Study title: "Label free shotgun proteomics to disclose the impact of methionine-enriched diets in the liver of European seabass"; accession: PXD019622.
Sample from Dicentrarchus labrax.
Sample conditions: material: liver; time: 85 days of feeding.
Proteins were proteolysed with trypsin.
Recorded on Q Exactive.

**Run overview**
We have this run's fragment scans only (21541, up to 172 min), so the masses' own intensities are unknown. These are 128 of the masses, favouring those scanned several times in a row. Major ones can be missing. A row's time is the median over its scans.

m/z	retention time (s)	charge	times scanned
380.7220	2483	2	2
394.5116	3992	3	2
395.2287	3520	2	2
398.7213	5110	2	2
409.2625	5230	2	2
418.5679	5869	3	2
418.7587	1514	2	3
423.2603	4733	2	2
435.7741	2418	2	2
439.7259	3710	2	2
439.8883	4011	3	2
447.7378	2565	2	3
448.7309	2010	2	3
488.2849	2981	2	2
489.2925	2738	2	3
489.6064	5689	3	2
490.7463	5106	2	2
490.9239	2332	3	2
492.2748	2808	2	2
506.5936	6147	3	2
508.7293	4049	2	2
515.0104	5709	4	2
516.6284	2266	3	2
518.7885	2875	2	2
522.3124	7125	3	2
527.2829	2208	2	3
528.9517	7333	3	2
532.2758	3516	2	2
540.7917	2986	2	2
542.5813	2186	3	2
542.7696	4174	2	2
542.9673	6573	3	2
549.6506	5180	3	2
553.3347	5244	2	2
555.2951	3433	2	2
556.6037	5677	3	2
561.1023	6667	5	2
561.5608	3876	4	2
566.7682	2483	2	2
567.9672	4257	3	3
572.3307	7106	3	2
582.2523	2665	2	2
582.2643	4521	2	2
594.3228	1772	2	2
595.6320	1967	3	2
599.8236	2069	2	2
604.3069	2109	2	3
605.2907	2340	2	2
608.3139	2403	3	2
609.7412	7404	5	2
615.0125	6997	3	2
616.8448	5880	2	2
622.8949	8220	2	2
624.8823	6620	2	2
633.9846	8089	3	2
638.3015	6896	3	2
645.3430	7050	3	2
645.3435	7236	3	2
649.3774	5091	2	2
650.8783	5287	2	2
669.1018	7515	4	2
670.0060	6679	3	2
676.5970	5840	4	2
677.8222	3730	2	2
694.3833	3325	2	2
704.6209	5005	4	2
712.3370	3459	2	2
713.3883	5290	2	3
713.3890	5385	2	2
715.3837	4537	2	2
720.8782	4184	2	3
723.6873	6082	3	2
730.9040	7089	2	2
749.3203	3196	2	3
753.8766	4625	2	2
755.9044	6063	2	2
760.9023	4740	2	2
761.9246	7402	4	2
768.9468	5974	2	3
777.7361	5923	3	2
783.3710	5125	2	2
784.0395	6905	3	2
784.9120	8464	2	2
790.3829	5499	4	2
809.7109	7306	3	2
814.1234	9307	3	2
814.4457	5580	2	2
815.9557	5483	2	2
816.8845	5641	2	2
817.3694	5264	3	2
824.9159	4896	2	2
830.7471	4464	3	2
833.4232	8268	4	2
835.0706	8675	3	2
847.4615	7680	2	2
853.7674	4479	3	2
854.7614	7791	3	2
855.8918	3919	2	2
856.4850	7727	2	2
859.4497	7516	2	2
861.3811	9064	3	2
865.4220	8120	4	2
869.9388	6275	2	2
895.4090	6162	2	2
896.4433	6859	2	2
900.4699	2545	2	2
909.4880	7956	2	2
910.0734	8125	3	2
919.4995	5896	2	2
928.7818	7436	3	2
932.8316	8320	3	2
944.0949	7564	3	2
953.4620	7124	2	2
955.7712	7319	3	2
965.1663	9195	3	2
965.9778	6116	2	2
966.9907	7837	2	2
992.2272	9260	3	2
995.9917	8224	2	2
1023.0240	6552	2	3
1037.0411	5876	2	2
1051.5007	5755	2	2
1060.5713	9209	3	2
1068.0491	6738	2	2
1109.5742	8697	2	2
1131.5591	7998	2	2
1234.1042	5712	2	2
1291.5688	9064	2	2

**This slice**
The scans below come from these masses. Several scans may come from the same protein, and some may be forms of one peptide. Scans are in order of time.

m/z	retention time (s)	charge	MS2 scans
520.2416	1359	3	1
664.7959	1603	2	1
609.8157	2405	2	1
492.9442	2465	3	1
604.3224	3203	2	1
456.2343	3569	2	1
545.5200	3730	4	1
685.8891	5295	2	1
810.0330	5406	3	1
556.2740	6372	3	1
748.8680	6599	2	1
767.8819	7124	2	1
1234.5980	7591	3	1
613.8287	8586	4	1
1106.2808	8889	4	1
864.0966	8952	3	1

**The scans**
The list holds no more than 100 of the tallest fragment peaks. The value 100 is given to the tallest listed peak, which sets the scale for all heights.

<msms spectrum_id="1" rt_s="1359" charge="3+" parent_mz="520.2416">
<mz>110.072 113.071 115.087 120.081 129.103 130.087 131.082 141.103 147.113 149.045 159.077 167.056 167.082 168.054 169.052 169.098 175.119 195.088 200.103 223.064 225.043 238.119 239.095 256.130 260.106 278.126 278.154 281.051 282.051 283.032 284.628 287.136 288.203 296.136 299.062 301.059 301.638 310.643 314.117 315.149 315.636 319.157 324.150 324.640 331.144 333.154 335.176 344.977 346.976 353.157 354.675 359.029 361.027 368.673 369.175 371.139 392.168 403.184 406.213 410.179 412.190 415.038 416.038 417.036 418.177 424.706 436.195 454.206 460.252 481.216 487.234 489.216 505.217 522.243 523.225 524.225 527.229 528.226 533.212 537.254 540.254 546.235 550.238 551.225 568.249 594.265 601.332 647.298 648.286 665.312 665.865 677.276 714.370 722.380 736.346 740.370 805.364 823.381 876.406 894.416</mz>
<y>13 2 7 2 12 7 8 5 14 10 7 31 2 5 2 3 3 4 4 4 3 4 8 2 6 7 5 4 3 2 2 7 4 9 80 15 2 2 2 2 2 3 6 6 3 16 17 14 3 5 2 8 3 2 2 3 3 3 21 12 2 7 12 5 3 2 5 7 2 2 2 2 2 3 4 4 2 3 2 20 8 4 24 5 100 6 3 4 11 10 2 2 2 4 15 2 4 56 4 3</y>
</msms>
Fragment matches:
y1 +K	147.11
y2 +M	278.15
y3 +G	335.18
y4 +A	406.21
y5 +M	537.25
b2 +SA	159.08
b3 +H	296.14
b4 +G	353.16
b5 +T	454.21
b6 +N	568.25
b6^2	284.63
b7^2 +P	333.15
b8 +A	736.35
b8^2	368.67
b9^2 +S	412.19
b10 +A	894.42
y1-H2O	129.10
y1-NH3	130.09
y10-H2O^2	487.23
b3-H2O	278.13
b5-H2O	436.20
b6-H2O	550.24
b6-NH3	551.23
b7-H2O	647.30
b7-H2O^2	324.15
b7-NH3^2	324.64
b9-H2O	805.36
b9-H2O^2	403.18
b10-H2O	876.41
a2	131.08
a6	540.25
internal PA-CO	141.10
internal PA	169.10
internal HG	195.09
internal AQ	200.10
internal PAS-H2O	238.12
internal PAS	256.13
internal QM	260.11
internal SAQ	287.14
internal AQM	331.14
internal HGTN	410.18
internal SAQM	418.18
immonium H	110.07
Sequence: SAHGTNPASAQMAGMK
Certainty: secure
Protein: Glycine cleavage system P protein (gldc, A0A8C4I757)

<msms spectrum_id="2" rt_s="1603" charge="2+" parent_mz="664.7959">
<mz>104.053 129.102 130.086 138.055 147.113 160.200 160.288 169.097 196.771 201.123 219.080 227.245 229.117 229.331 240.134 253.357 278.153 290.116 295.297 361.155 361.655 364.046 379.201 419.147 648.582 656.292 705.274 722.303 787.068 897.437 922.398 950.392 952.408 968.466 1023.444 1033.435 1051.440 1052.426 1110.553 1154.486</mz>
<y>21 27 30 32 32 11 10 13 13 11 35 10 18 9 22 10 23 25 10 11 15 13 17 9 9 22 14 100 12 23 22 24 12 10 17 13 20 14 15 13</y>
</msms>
Fragment matches:
y1 +K	147.11
y2 +M	278.15
y3 +T	379.20
b5	722.30
b5^2	361.66
b7 +PM	950.39
b8 +T	1051.44
y1-H2O	129.10
y1-NH3	130.09
y9-H2O	1154.49
b5-NH3	705.27
b8-H2O	1033.44
a7	922.40
a8	1023.44
immonium M	104.05
Sequence: RQYC[Carbamidomethyl]NPMTMK
Certainty: probable
Protein: Alanine--glyoxylate aminotransferase 2, mitochondrial (LOC127370292, A0A8C4HAX1)

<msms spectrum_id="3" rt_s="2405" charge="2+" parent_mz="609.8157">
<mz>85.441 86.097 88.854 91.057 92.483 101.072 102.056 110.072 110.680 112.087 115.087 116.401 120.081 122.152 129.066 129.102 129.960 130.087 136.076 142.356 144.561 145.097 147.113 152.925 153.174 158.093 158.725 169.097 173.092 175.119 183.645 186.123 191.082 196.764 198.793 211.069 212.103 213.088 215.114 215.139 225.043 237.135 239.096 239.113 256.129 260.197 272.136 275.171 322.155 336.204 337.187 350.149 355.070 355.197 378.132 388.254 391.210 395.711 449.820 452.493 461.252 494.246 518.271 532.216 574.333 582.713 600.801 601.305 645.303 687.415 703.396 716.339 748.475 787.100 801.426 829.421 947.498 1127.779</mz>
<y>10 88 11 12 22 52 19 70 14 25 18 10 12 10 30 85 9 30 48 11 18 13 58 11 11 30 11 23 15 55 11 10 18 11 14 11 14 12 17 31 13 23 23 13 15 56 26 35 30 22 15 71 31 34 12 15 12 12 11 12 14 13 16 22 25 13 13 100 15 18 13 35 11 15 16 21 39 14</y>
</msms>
Fragment matches:
y1 +R	175.12
y6	574.33
y7 +L	687.42
y9 +ME	947.50
b2 +RD	272.14
b4 +ME	532.22
b5 +L	645.30
b6 +A	716.34
b7 +I	829.42
b9^2 +AS	494.25
y1-NH3	158.09
y2-NH3	215.11
a7	801.43
parent-NH3^2	601.31
immonium L/I	86.10
immonium E	102.06
immonium R-NH3	112.09
Sequence: RDMELAIASGR
Certainty: secure
Protein: Delta-1-pyrroline-5-carboxylate synthase (LOC127350395, A0A8C4I922)

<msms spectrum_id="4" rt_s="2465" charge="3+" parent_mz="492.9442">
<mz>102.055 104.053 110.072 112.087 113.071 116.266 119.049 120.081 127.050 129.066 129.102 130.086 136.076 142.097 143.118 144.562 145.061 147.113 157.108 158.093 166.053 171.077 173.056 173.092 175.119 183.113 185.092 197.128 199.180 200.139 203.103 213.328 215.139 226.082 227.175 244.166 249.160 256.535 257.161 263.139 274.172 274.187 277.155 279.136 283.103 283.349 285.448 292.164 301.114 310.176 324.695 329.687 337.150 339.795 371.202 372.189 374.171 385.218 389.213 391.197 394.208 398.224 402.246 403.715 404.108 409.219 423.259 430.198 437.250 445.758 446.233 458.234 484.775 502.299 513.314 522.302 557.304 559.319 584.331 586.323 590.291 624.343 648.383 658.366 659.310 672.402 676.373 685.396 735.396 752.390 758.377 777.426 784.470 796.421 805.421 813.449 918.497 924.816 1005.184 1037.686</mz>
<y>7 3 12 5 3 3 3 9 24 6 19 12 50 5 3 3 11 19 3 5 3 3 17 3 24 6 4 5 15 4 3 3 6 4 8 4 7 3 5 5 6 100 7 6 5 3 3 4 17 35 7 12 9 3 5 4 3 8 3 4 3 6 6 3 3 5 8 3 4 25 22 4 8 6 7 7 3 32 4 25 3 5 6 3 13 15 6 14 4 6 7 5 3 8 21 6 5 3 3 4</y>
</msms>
Fragment matches:
y1 +R	175.12
y2 +V	274.19
y3 +D	389.21
y4 +G	446.23
y5 +I	559.32
y6 +I	672.40
b3 +LRD	385.22
b4 +K	513.31
b4^2	257.16
b5 +Y	676.37
b6 +E	805.42
b7 +I	918.50
y1-H2O	157.11
y1-NH3	158.09
y3-H2O	371.20
y3-NH3	372.19
b5-H2O	658.37
b5-H2O^2	329.69
b6-H2O^2	394.21
a5	648.38
a6	777.43
immonium E	102.06
immonium R-NH3	112.09
immonium Y	136.08
Sequence: LRDKYEIIGDVR
Certainty: secure
Protein: Alanine--glyoxylate aminotransferase 2, mitochondrial (LOC127370292, A0A8C4HAX1)

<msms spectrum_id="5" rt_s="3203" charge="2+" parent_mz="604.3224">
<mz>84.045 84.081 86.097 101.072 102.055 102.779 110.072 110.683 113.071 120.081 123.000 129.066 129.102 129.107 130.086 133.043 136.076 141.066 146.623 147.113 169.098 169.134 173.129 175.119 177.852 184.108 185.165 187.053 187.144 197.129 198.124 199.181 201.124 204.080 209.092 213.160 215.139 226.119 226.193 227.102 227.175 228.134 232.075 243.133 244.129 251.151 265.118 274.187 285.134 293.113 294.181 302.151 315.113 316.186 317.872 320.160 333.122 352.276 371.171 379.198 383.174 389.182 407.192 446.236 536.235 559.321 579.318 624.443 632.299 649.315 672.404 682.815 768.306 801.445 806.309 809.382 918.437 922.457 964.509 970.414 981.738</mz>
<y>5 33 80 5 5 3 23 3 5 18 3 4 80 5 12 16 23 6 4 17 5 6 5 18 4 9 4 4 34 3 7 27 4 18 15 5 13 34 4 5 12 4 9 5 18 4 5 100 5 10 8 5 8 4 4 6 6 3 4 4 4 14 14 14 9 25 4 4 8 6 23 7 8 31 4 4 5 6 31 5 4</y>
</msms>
Relative to scan 4, the neutral mass is about 269.18 Da lighter. Recurring here: that scan's y1, y2, y4, y5 and y6. Shifted by that mass: that scan's b4 to 244.13 (b2 here), b5 to 407.19 (b3 here), b6 to 536.24 (b4 here), b7 to 649.32 (b5 here).
Fragment matches:
y1 +R	175.12
y2 +V	274.19
y4 +GD	446.24
y5 +I	559.32
y6 +I	672.40
y7 +E	801.45
y8 +Y	964.51
b2 +DK	244.13
b3 +Y	407.19
b4 +E	536.24
b5 +I	649.32
b2-H2O	226.12
b2-NH3	227.10
b3-H2O	389.18
a3	379.20
internal II-CO	199.18
internal EI-CO	215.14
internal II	227.18
internal EI	243.13
internal YE-CO	265.12
internal YE	293.11
immonium E-H2O	84.05
immonium K-NH3	84.08
immonium L/I	86.10
immonium E	102.06
immonium Y	136.08
Sequence: DKYEIIGDVR
Certainty: secure
Protein: Alanine--glyoxylate aminotransferase 2, mitochondrial (LOC127370292, A0A8C4HAX1)

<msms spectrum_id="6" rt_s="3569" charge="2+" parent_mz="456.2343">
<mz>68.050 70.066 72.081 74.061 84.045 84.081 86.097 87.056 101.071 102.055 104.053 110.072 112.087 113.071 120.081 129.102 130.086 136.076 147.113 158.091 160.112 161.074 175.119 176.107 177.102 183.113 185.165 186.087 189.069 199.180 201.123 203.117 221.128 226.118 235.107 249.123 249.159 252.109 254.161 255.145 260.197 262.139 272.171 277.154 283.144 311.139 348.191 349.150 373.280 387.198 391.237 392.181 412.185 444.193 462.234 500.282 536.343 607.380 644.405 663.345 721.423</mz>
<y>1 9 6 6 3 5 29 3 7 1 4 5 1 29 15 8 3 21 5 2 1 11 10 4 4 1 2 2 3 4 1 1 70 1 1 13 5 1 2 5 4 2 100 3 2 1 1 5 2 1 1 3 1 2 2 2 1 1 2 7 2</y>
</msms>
Fragment matches:
y1 +R	175.12
y2 +P	272.17
y3 +D	387.20
y4 +I	500.28
y5 +Y	663.35
b2 +TF	249.12
b3 +Y	412.19
y1-NH3	158.09
y2-H2O	254.16
y2-NH3	255.15
a1	74.06
a2	221.13
internal YI-CO	249.16
internal YI	277.15
internal FY-CO	283.14
internal FY	311.14
internal YID	392.18
immonium P	70.07
immonium L/I	86.10
immonium R-NH3	112.09
immonium F	120.08
immonium Y	136.08
Sequence: TFYIDPR
Certainty: secure
Protein: Glycine cleavage system P protein (gldc, A0A8C4I757)
Likely also present: GMNAYLLK, 2+, precursor 455.25. Ions: y1 147.11, b2 189.07, y2 260.20, y3 373.28, y4 536.34, y5 607.38, y6 721.42

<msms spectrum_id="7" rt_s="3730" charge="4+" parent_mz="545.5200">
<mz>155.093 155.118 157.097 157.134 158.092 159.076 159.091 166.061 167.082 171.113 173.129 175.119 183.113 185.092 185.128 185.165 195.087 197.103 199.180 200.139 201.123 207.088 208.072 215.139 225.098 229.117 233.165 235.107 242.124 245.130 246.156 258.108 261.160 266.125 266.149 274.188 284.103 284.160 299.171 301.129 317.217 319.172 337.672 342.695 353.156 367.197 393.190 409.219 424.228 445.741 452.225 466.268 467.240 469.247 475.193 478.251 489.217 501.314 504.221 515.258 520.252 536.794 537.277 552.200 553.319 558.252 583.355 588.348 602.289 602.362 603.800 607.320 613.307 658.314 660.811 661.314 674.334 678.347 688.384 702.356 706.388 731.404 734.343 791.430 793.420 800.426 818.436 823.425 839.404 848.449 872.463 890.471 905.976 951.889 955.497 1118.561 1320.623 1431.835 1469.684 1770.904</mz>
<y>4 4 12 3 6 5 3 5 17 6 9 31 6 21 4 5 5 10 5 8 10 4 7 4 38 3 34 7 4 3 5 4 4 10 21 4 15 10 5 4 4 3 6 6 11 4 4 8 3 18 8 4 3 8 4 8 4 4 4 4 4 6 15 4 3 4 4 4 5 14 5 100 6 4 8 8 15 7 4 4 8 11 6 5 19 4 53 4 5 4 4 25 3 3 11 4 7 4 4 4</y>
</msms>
Fragment matches:
y1 +R	175.12
y2 +V	274.19
y4 +NI	501.31
y5 +T	602.36
y6 +E	731.40
y7 +S	818.44
y8 +H	955.50
y8^2	478.25
y8^3	319.17
y9 +Y	1118.56
y11 +N[Deamidated]S	1320.62
y11^2	660.81
y12^2 +F	734.34
b2 +FL	261.16
b5 +SHQ	613.31
y1-NH3	158.09
y7-H2O	800.43
y8-H2O^2	469.25
y14-NH3^2	839.40
b4-H2O	467.24
a2	233.17
internal SHQ	353.16
internal SHQV	452.23
internal SYHS	475.19
y11^2+i	661.31
Sequence: FLSHQVFN[Deamidated]SYHSETNIVR
Certainty: probable
Protein: Glycine cleavage system P protein (gldc, A0A8C4I757)

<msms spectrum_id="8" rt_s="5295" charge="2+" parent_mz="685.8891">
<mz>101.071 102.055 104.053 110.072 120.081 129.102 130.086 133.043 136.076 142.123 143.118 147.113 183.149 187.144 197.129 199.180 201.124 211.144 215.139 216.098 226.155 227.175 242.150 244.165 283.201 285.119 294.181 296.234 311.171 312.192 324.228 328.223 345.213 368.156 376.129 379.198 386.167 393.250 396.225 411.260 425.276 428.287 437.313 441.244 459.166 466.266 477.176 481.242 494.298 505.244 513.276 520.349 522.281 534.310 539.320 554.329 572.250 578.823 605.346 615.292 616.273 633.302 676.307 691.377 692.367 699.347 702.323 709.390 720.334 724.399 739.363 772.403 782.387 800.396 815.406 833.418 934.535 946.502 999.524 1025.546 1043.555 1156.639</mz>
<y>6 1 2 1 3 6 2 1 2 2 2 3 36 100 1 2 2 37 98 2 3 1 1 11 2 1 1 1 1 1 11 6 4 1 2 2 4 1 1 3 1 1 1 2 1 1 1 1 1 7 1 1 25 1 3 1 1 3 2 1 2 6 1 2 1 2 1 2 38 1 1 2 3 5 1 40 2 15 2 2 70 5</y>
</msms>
Fragment matches: -
Sequence: no reliable match

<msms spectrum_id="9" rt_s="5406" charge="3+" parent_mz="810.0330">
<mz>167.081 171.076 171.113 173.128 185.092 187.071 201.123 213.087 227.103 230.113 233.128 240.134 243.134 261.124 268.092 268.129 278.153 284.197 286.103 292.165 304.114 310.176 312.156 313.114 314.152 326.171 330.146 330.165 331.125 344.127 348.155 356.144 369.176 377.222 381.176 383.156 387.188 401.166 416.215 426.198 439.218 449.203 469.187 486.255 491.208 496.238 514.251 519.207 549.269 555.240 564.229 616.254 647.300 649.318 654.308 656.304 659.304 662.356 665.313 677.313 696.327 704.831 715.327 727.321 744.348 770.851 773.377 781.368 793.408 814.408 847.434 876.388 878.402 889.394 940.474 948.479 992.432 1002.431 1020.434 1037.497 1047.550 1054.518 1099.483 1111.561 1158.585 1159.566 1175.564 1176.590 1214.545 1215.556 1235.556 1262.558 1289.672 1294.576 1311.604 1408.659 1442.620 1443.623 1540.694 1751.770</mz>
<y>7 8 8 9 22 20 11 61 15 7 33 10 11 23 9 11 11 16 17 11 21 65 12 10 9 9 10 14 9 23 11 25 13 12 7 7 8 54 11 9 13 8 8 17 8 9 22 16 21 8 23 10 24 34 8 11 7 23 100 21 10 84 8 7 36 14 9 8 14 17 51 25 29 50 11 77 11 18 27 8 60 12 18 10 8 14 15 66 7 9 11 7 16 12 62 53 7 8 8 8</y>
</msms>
Fragment matches:
y2 +YK	310.18
y3 +E	439.22
y5 +PE	665.31
y6 +K	793.41
y7 +F	940.47
y8 +N	1054.52
y10 +PC[Carbamidomethyl]	1311.60
y10^2	656.30
y11 +P	1408.66
y11^2	704.83
y14 +PDM	1751.77
y14^2	876.39
b2 +YP	261.12
b3 +S	348.16
b4 +T	449.20
b5 +D	564.23
b6 +L	677.31
b8 +PD	889.39
b9 +M	1020.43
b11 +PP	1214.55
y2-H2O	292.17
y5-H2O	647.30
y8-NH3	1037.50
y10-NH3	1294.58
b3-H2O	330.15
b6-H2O	659.30
b9-H2O	1002.43
b10-H2O	1099.48
a2	233.13
a6	649.32
a9	992.43
internal STD-H2O	286.10
internal STD	304.11
internal TDL-H2O	312.16
internal DLP	326.17
internal TDL	330.17
internal PDM	344.13
internal PEE	356.14
internal PSTD	401.17
internal PPC[Carbamidomethyl]N	469.19
internal PSTDL	514.25
internal PEEY	519.21
internal PPC[Carbamidomethyl]NF	616.25
internal PPC[Carbamidomethyl]NFK	744.35
b11+i	1215.56
Sequence: YPSTDLPDMPPC[Carbamidomethyl]NFKPEEYK
Certainty: secure
Protein: Alanine--glyoxylate aminotransferase 2, mitochondrial (LOC127370292, A0A8C4HAX1)

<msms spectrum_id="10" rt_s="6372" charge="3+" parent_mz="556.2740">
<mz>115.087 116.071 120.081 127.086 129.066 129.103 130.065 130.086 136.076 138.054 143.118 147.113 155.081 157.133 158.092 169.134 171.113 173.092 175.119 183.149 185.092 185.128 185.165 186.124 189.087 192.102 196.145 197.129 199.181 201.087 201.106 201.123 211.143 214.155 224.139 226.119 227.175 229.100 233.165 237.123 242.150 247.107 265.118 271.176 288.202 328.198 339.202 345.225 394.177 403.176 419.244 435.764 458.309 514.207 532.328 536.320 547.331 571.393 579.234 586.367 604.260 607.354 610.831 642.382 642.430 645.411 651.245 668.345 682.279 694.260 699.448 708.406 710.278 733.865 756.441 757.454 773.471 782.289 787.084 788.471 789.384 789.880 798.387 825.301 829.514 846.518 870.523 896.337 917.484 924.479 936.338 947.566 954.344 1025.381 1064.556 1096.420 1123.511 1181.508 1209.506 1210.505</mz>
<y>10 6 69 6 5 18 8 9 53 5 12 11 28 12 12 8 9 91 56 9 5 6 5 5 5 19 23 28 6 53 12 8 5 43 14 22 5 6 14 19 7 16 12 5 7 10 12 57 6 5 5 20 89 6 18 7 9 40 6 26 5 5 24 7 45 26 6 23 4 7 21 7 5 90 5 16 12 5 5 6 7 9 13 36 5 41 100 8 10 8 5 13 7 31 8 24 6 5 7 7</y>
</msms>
Fragment matches:
y1 +R	175.12
y2 +I	288.20
y3 +G	345.23
y4 +L	458.31
y5 +L	571.39
y6 +A	642.43
y7 +D	757.45
y8 +C[Carbamidomethyl]	917.48
y9 +F	1064.56
y10^2 +R	610.83
y11^2 +D	668.35
y12^2 +M	733.87
y13^2 +E	798.39
b2 +AE	201.09
b8	1025.38
b9 +A	1096.42
b10 +L	1209.51
y1-NH3	158.09
y2-NH3	271.18
y3-NH3	328.20
y13-H2O^2	789.38
y13-NH3^2	789.88
a2	173.09
a10	1181.51
internal LG-CO	143.12
internal AL-CO	157.13
internal LG	171.11
internal AL	185.13
internal LL-CO	199.18
internal LL	227.18
internal MDR	403.18
internal DRFC[Carbamidomethyl]	579.23
immonium F	120.08
b10+i	1210.51
Sequence: AEMDRFC[Carbamidomethyl]DALLGIR
Certainty: secure
Protein: Glycine cleavage system P protein (gldc, A0A8C4I757)

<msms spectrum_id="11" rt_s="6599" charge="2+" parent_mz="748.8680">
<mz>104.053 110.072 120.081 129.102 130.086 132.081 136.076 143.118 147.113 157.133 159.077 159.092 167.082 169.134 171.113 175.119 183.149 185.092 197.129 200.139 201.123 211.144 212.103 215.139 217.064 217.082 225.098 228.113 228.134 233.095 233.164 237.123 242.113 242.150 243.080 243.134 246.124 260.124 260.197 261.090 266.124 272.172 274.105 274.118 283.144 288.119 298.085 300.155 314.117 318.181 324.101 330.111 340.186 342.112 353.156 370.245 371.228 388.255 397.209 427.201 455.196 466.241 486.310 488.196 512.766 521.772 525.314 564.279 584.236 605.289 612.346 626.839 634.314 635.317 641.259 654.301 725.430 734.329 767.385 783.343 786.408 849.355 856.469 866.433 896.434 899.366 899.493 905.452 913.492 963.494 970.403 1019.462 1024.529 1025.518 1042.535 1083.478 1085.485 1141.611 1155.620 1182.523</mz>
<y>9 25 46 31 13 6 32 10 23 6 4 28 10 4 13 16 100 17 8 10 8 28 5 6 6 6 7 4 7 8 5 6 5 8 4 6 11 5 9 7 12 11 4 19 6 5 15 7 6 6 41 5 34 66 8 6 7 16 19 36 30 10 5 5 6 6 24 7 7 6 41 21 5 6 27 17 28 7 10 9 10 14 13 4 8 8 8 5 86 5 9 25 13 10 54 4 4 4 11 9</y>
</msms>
Fragment matches:
y1 +K	147.11
y2 +L	260.20
y3 +Q	388.26
y4 +H	525.31
y5 +S	612.35
y6 +L	725.43
y7 +M	856.47
y8 +G	913.49
y9 +E	1042.54
y9^2	521.77
y10 +I	1155.62
y11^2 +P	626.84
b3 +C[Pyro-carbamidomethyl]TP	342.11
b4 +I	455.20
b5 +E	584.24
b6 +G	641.26
y1-H2O	129.10
y1-NH3	130.09
y3-H2O	370.25
y3-NH3	371.23
y9-H2O	1024.53
y9-H2O^2	512.77
b3-H2O	324.10
a2	217.06
a3	314.12
a4	427.20
internal PI-CO	183.15
internal LS	201.12
internal PI	211.14
internal IE-CO	215.14
internal SH	225.10
internal QL	242.15
internal IE	243.13
internal HQ	266.12
internal IEG	300.16
internal PIE	340.19
internal SHQ	353.16
internal PIEG	397.21
internal LSHQ	466.24
immonium M	104.05
immonium H	110.07
Sequence: C[Pyro-carbamidomethyl]TPIEGMLSHQLK
Certainty: favoured
Protein: Proliferation-associated 2G4, a (pa2g4a, A0A8C4EWI4), if the peptide is right

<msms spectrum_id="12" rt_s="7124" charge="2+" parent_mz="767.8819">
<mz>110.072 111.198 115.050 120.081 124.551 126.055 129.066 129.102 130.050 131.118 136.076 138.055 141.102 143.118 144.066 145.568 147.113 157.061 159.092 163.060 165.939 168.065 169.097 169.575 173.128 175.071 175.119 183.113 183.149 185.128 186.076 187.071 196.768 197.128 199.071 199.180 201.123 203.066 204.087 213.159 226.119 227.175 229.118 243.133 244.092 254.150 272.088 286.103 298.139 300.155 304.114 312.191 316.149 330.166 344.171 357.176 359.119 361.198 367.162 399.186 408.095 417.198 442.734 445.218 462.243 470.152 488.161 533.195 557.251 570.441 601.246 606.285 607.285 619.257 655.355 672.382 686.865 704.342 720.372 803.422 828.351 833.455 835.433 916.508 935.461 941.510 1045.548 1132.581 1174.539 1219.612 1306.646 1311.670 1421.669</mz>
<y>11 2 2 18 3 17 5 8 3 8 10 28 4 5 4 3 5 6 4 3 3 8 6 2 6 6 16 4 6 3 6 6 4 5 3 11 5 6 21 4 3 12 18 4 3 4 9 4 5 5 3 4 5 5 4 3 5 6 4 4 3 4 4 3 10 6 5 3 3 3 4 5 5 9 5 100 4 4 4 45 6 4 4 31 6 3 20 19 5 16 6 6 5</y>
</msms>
Fragment matches:
y1 +R	175.12
y2 +W	361.20
y3 +T	462.24
y5 +PI	672.38
y6 +M	803.42
y7 +L	916.51
y8 +E	1045.55
y9 +S	1132.58
y10 +S	1219.61
y11 +S	1306.65
y12 +N[Deamidated]	1421.67
b2 +LN[Deamidated]	229.12
b3 +S	316.15
b6 +SSE	619.26
y2-NH3	344.17
y3-NH3	445.22
y5-NH3	655.36
b3-H2O	298.14
b6-H2O	601.25
a2	201.12
internal SS-H2O	157.06
internal SS	175.07
internal N[Deamidated]S	203.07
internal EL	243.13
internal SSE-H2O	286.10
internal SSE	304.11
internal PIT	312.19
internal SEL	330.17
internal SSEL	417.20
immonium W	159.09
Sequence: LN[Deamidated]SSSELMPITWR
Certainty: secure
Protein: Glycine cleavage system P protein (gldc, A0A8C4I757)

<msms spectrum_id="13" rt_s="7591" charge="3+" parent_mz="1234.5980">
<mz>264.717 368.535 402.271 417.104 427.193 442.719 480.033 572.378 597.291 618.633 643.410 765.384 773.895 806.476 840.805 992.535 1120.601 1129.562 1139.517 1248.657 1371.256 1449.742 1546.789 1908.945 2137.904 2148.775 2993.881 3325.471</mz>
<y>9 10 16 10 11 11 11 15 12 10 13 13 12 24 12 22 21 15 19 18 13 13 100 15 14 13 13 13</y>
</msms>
Fragment matches:
y4	402.27
y6 +GL	572.38
y7 +A	643.41
y8 +Y	806.48
y10 +GE	992.54
y11 +Q	1120.60
y13 +GA	1248.66
y15 +NS	1449.74
y16 +P	1546.79
y16^2	773.90
y19 +SFQ	1908.95
b9	1129.56
y16-NH3^2	765.38
b5-NH3	597.29
internal QPNS	427.19
Sequence: QLEKDLC[Carbamidomethyl]ELTGYDNISFQPNSGAQGEYAGLAAIK with an M+1 precursor
Certainty: probable
Protein: Glycine cleavage system P protein (gldc, A0A8C4I757)

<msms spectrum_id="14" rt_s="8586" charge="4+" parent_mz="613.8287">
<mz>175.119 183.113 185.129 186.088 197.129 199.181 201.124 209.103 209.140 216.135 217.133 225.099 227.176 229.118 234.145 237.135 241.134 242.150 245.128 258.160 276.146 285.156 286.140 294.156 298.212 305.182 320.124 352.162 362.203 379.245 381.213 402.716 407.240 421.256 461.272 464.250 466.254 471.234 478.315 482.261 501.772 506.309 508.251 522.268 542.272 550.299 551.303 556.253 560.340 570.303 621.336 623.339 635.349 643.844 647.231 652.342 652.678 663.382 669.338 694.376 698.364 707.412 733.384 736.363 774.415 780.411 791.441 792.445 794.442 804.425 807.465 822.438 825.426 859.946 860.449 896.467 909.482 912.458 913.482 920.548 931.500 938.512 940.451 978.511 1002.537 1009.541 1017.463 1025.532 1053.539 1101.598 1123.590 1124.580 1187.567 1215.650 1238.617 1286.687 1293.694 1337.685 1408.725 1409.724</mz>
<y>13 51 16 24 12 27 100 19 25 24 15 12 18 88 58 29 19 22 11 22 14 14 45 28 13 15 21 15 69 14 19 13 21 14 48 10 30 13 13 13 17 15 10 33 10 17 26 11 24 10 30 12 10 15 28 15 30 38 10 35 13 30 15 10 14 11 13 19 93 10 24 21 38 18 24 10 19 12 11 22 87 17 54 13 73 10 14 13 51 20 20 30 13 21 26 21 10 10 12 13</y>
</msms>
Fragment matches:
y2 +SK	234.15
y3 +A	305.18
y4 +G	362.20
y5 +V	461.27
y6 +V	560.34
y7 +F	707.41
y8 +S	794.44
y9 +H	931.50
y9^2	466.25
y10 +A	1002.54
y10^2	501.77
y11 +V	1101.60
y11^2	551.30
y12 +N	1215.65
y13 +A	1286.69
y13^2	643.84
y17^2	859.95
y18^2 +V	909.48
y19^3 +H	652.34
y23^3	780.41
b2 +ID	229.12
b6	635.35
b10	1053.54
y2-H2O	216.14
y9-H2O	913.48
b4-H2O	381.21
a2	201.12
internal IA	185.13
internal AN	186.09
internal AH	209.10
internal VH-CO	209.14
internal HS	225.10
internal VH	237.14
internal ANV	285.16
internal DLG	286.14
internal GVH	294.16
internal DGF	320.12
internal HVD	352.16
internal LGVH	407.24
internal HSFV	471.23
y19^3+i	652.68
y17^2+i	860.45
Sequence: IDLGVHVDGFIANVAHSFVVGASK
Certainty: secure
Protein: Proliferation-associated 2G4, a (pa2g4a, A0A8C4EWI4)

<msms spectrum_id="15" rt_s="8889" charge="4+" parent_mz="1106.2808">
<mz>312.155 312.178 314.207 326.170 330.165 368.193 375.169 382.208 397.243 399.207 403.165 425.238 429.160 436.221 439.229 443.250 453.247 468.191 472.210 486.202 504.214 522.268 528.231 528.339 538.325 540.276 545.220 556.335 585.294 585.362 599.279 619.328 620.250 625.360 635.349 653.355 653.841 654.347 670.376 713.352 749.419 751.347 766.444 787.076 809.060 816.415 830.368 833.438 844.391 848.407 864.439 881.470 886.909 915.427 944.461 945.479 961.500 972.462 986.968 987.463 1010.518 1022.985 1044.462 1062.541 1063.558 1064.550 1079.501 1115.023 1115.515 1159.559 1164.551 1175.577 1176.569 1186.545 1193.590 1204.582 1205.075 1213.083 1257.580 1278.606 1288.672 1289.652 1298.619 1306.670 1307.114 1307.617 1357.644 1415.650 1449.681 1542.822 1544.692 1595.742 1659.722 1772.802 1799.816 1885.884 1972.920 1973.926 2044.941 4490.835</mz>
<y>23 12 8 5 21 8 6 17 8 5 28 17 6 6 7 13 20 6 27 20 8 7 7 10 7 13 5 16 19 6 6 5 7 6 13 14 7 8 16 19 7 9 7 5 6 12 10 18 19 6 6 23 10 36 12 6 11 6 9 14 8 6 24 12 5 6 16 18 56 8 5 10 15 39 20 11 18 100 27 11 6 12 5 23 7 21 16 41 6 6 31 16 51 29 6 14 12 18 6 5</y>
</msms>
Fragment matches:
y2 +HR	312.18
y3 +C[Carbamidomethyl]	472.21
y4 +L	585.29
y5 +Q	713.35
y6 +M	844.39
y7 +A	915.43
y8 +E	1044.46
y9 +A	1115.52
y10 +A	1186.55
y11 +A	1257.58
y13 +GT	1415.65
y14 +E	1544.69
y15 +D	1659.72
y15^2	830.37
y16 +L	1772.80
y16^2	886.91
y17 +L	1885.88
y18 +S	1972.92
y18^2	986.97
y20^2 +NA	1079.50
y21^2 +A	1115.02
y22^2 +V	1164.55
y23^2 +P	1213.08
y23^3	809.06
y24^2 +M	1278.61
y25^2 +G	1307.11
y26^2 +T	1357.64
b3 +LES	330.17
b4 +L	443.25
b5 +L	556.34
b6 +N	670.38
b7 +Y	833.44
b8 +Q	961.50
b9 +T	1062.54
b10 +M	1193.59
b11 +I	1306.67
b13 +C[Carbamidomethyl]E	1595.74
y23-NH3^2	1204.58
b3-H2O	312.16
b4-H2O	425.24
b5-H2O	538.33
b6-NH3	653.36
b7-NH3	816.42
b8-NH3	944.46
b10-H2O	1175.58
b10-NH3	1176.57
b11-H2O	1288.67
b11-NH3	1289.65
b12-NH3	1449.68
a5	528.34
internal SLL	314.21
internal PVAN	382.21
internal MPVA	399.21
internal IC[Carbamidomethyl]E	403.17
internal PVANA	453.25
internal C[Carbamidomethyl]EIT	504.21
internal PVANAS	540.28
y18^2+i	987.46
y23-NH3^2+i	1205.08
y25^2+i	1307.62
y18+i	1973.93
Sequence: LESLLNYQTMIC[Carbamidomethyl]EITGMPVANASLLDEGTAAAEAMQLC[Carbamidomethyl]HR
Certainty: secure
Protein: Glycine cleavage system P protein (gldc, A0A8C4I757)

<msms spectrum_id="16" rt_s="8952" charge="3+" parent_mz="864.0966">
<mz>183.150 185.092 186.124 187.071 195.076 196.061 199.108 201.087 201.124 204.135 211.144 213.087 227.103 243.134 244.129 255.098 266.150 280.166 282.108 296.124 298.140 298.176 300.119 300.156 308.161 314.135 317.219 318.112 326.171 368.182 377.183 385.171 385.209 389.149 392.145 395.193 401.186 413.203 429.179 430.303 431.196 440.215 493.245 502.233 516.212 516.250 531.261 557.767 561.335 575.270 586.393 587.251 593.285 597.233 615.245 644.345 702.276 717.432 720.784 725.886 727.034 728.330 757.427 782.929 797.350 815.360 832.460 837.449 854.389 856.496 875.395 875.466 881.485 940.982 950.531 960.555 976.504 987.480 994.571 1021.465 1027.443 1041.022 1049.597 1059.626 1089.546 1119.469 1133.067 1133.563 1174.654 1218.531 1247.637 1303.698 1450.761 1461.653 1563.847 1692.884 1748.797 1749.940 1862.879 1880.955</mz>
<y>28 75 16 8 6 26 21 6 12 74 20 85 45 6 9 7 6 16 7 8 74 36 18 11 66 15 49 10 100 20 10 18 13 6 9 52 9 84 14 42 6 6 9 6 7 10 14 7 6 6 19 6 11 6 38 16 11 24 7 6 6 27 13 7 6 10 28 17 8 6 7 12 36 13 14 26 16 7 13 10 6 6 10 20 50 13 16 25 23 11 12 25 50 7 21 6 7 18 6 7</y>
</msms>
Fragment matches:
y2 +GK	204.14
y3 +I	317.22
y4 +L	430.30
y6 +GV	586.39
y7 +M	717.43
y8 +D	832.46
y9 +K	960.56
y10 +V	1059.63
y11 +D	1174.65
y12 +E	1303.70
y13 +F	1450.76
y13^2	725.89
y14 +I	1563.85
y15 +E	1692.88
y16^2 +G	875.47
y17 +M	1880.96
y17^2	940.98
y18^2 +A	976.50
y19^2 +E	1041.02
y20^2 +P	1089.55
y21^2 +S	1133.07
b2 +DP	213.09
b3 +L	326.17
b4 +S	413.20
b10	1027.44
y2-H2O	186.12
b2-H2O	195.08
b3-H2O	308.16
b4-H2O	395.19
a2	185.09
a3	298.18
a4	385.21
internal PL-CO	183.15
internal GE	187.07
internal PE-CO	199.11
internal EA	201.09
internal LS	201.12
internal PL	211.14
internal PE	227.10
internal EI	243.13
internal KD	244.13
internal SPE-H2O	296.12
internal PEA	298.14
internal GEI	300.16
internal SPE	314.14
internal MGE	318.11
internal SPEA	385.17
internal EAMG	389.15
internal FED	392.15
internal PEAM	429.18
internal MGEI	431.20
internal PEAMGE	615.25
y21^2+i	1133.56
Sequence: DPLSPEAMGEIFEDVKDMGVLIGK
Certainty: secure
Protein: Alanine--glyoxylate aminotransferase 2, mitochondrial (LOC127370292, A0A8C4HAX1)

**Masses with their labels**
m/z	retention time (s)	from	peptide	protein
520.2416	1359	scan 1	SAHGTNPASAQMAGMK	gldc
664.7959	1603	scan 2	RQYC[Carbamidomethyl]NPMTMK	Alanine--glyoxylate aminotransferase 2, mitochondrial (A0A8C4HAX1)
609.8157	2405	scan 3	RDMELAIASGR	Delta-1-pyrroline-5-carboxylate synthase (A0A8C4I922)
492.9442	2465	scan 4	LRDKYEIIGDVR	Alanine--glyoxylate aminotransferase 2, mitochondrial (A0A8C4HAX1)
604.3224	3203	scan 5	DKYEIIGDVR	Alanine--glyoxylate aminotransferase 2, mitochondrial (A0A8C4HAX1)
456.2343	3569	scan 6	TFYIDPR	gldc
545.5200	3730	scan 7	FLSHQVFN[Deamidated]SYHSETNIVR	gldc
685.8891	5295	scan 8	unknown	-
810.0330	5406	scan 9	YPSTDLPDMPPC[Carbamidomethyl]NFKPEEYK	Alanine--glyoxylate aminotransferase 2, mitochondrial (A0A8C4HAX1)
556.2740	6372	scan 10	AEMDRFC[Carbamidomethyl]DALLGIR	gldc
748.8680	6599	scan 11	C[Pyro-carbamidomethyl]TPIEGMLSHQLK (uncertain)	pa2g4a, if the peptide is right
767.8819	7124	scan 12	LN[Deamidated]SSSELMPITWR	gldc
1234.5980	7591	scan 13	QLEKDLC[Carbamidomethyl]ELTGYDNISFQPNSGAQGEYAGLAAIK with an M+1 precursor	gldc
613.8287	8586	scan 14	IDLGVHVDGFIANVAHSFVVGASK	pa2g4a
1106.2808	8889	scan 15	LESLLNYQTMIC[Carbamidomethyl]EITGMPVANASLLDEGTAAAEAMQLC[Carbamidomethyl]HR	gldc
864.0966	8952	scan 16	DPLSPEAMGEIFEDVKDMGVLIGK	Alanine--glyoxylate aminotransferase 2, mitochondrial (A0A8C4HAX1)

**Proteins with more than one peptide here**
- Scans 1, 6, 7, 10, 12, 13 and 15: 7 peptides of Glycine cleavage system P protein (gldc, A0A8C4I757). These scans cover residues 184-223, 229-235, 530-547, 573-585, 608-641, 660-675 and 925-938 of its 1030 residues.
- Scans 2, 4, 5, 9 and 16: 5 peptides of Alanine--glyoxylate aminotransferase 2, mitochondrial (LOC127370292, A0A8C4HAX1). These scans cover residues 43-62, 74-83, 425-436 and 454-477 of its 516 residues.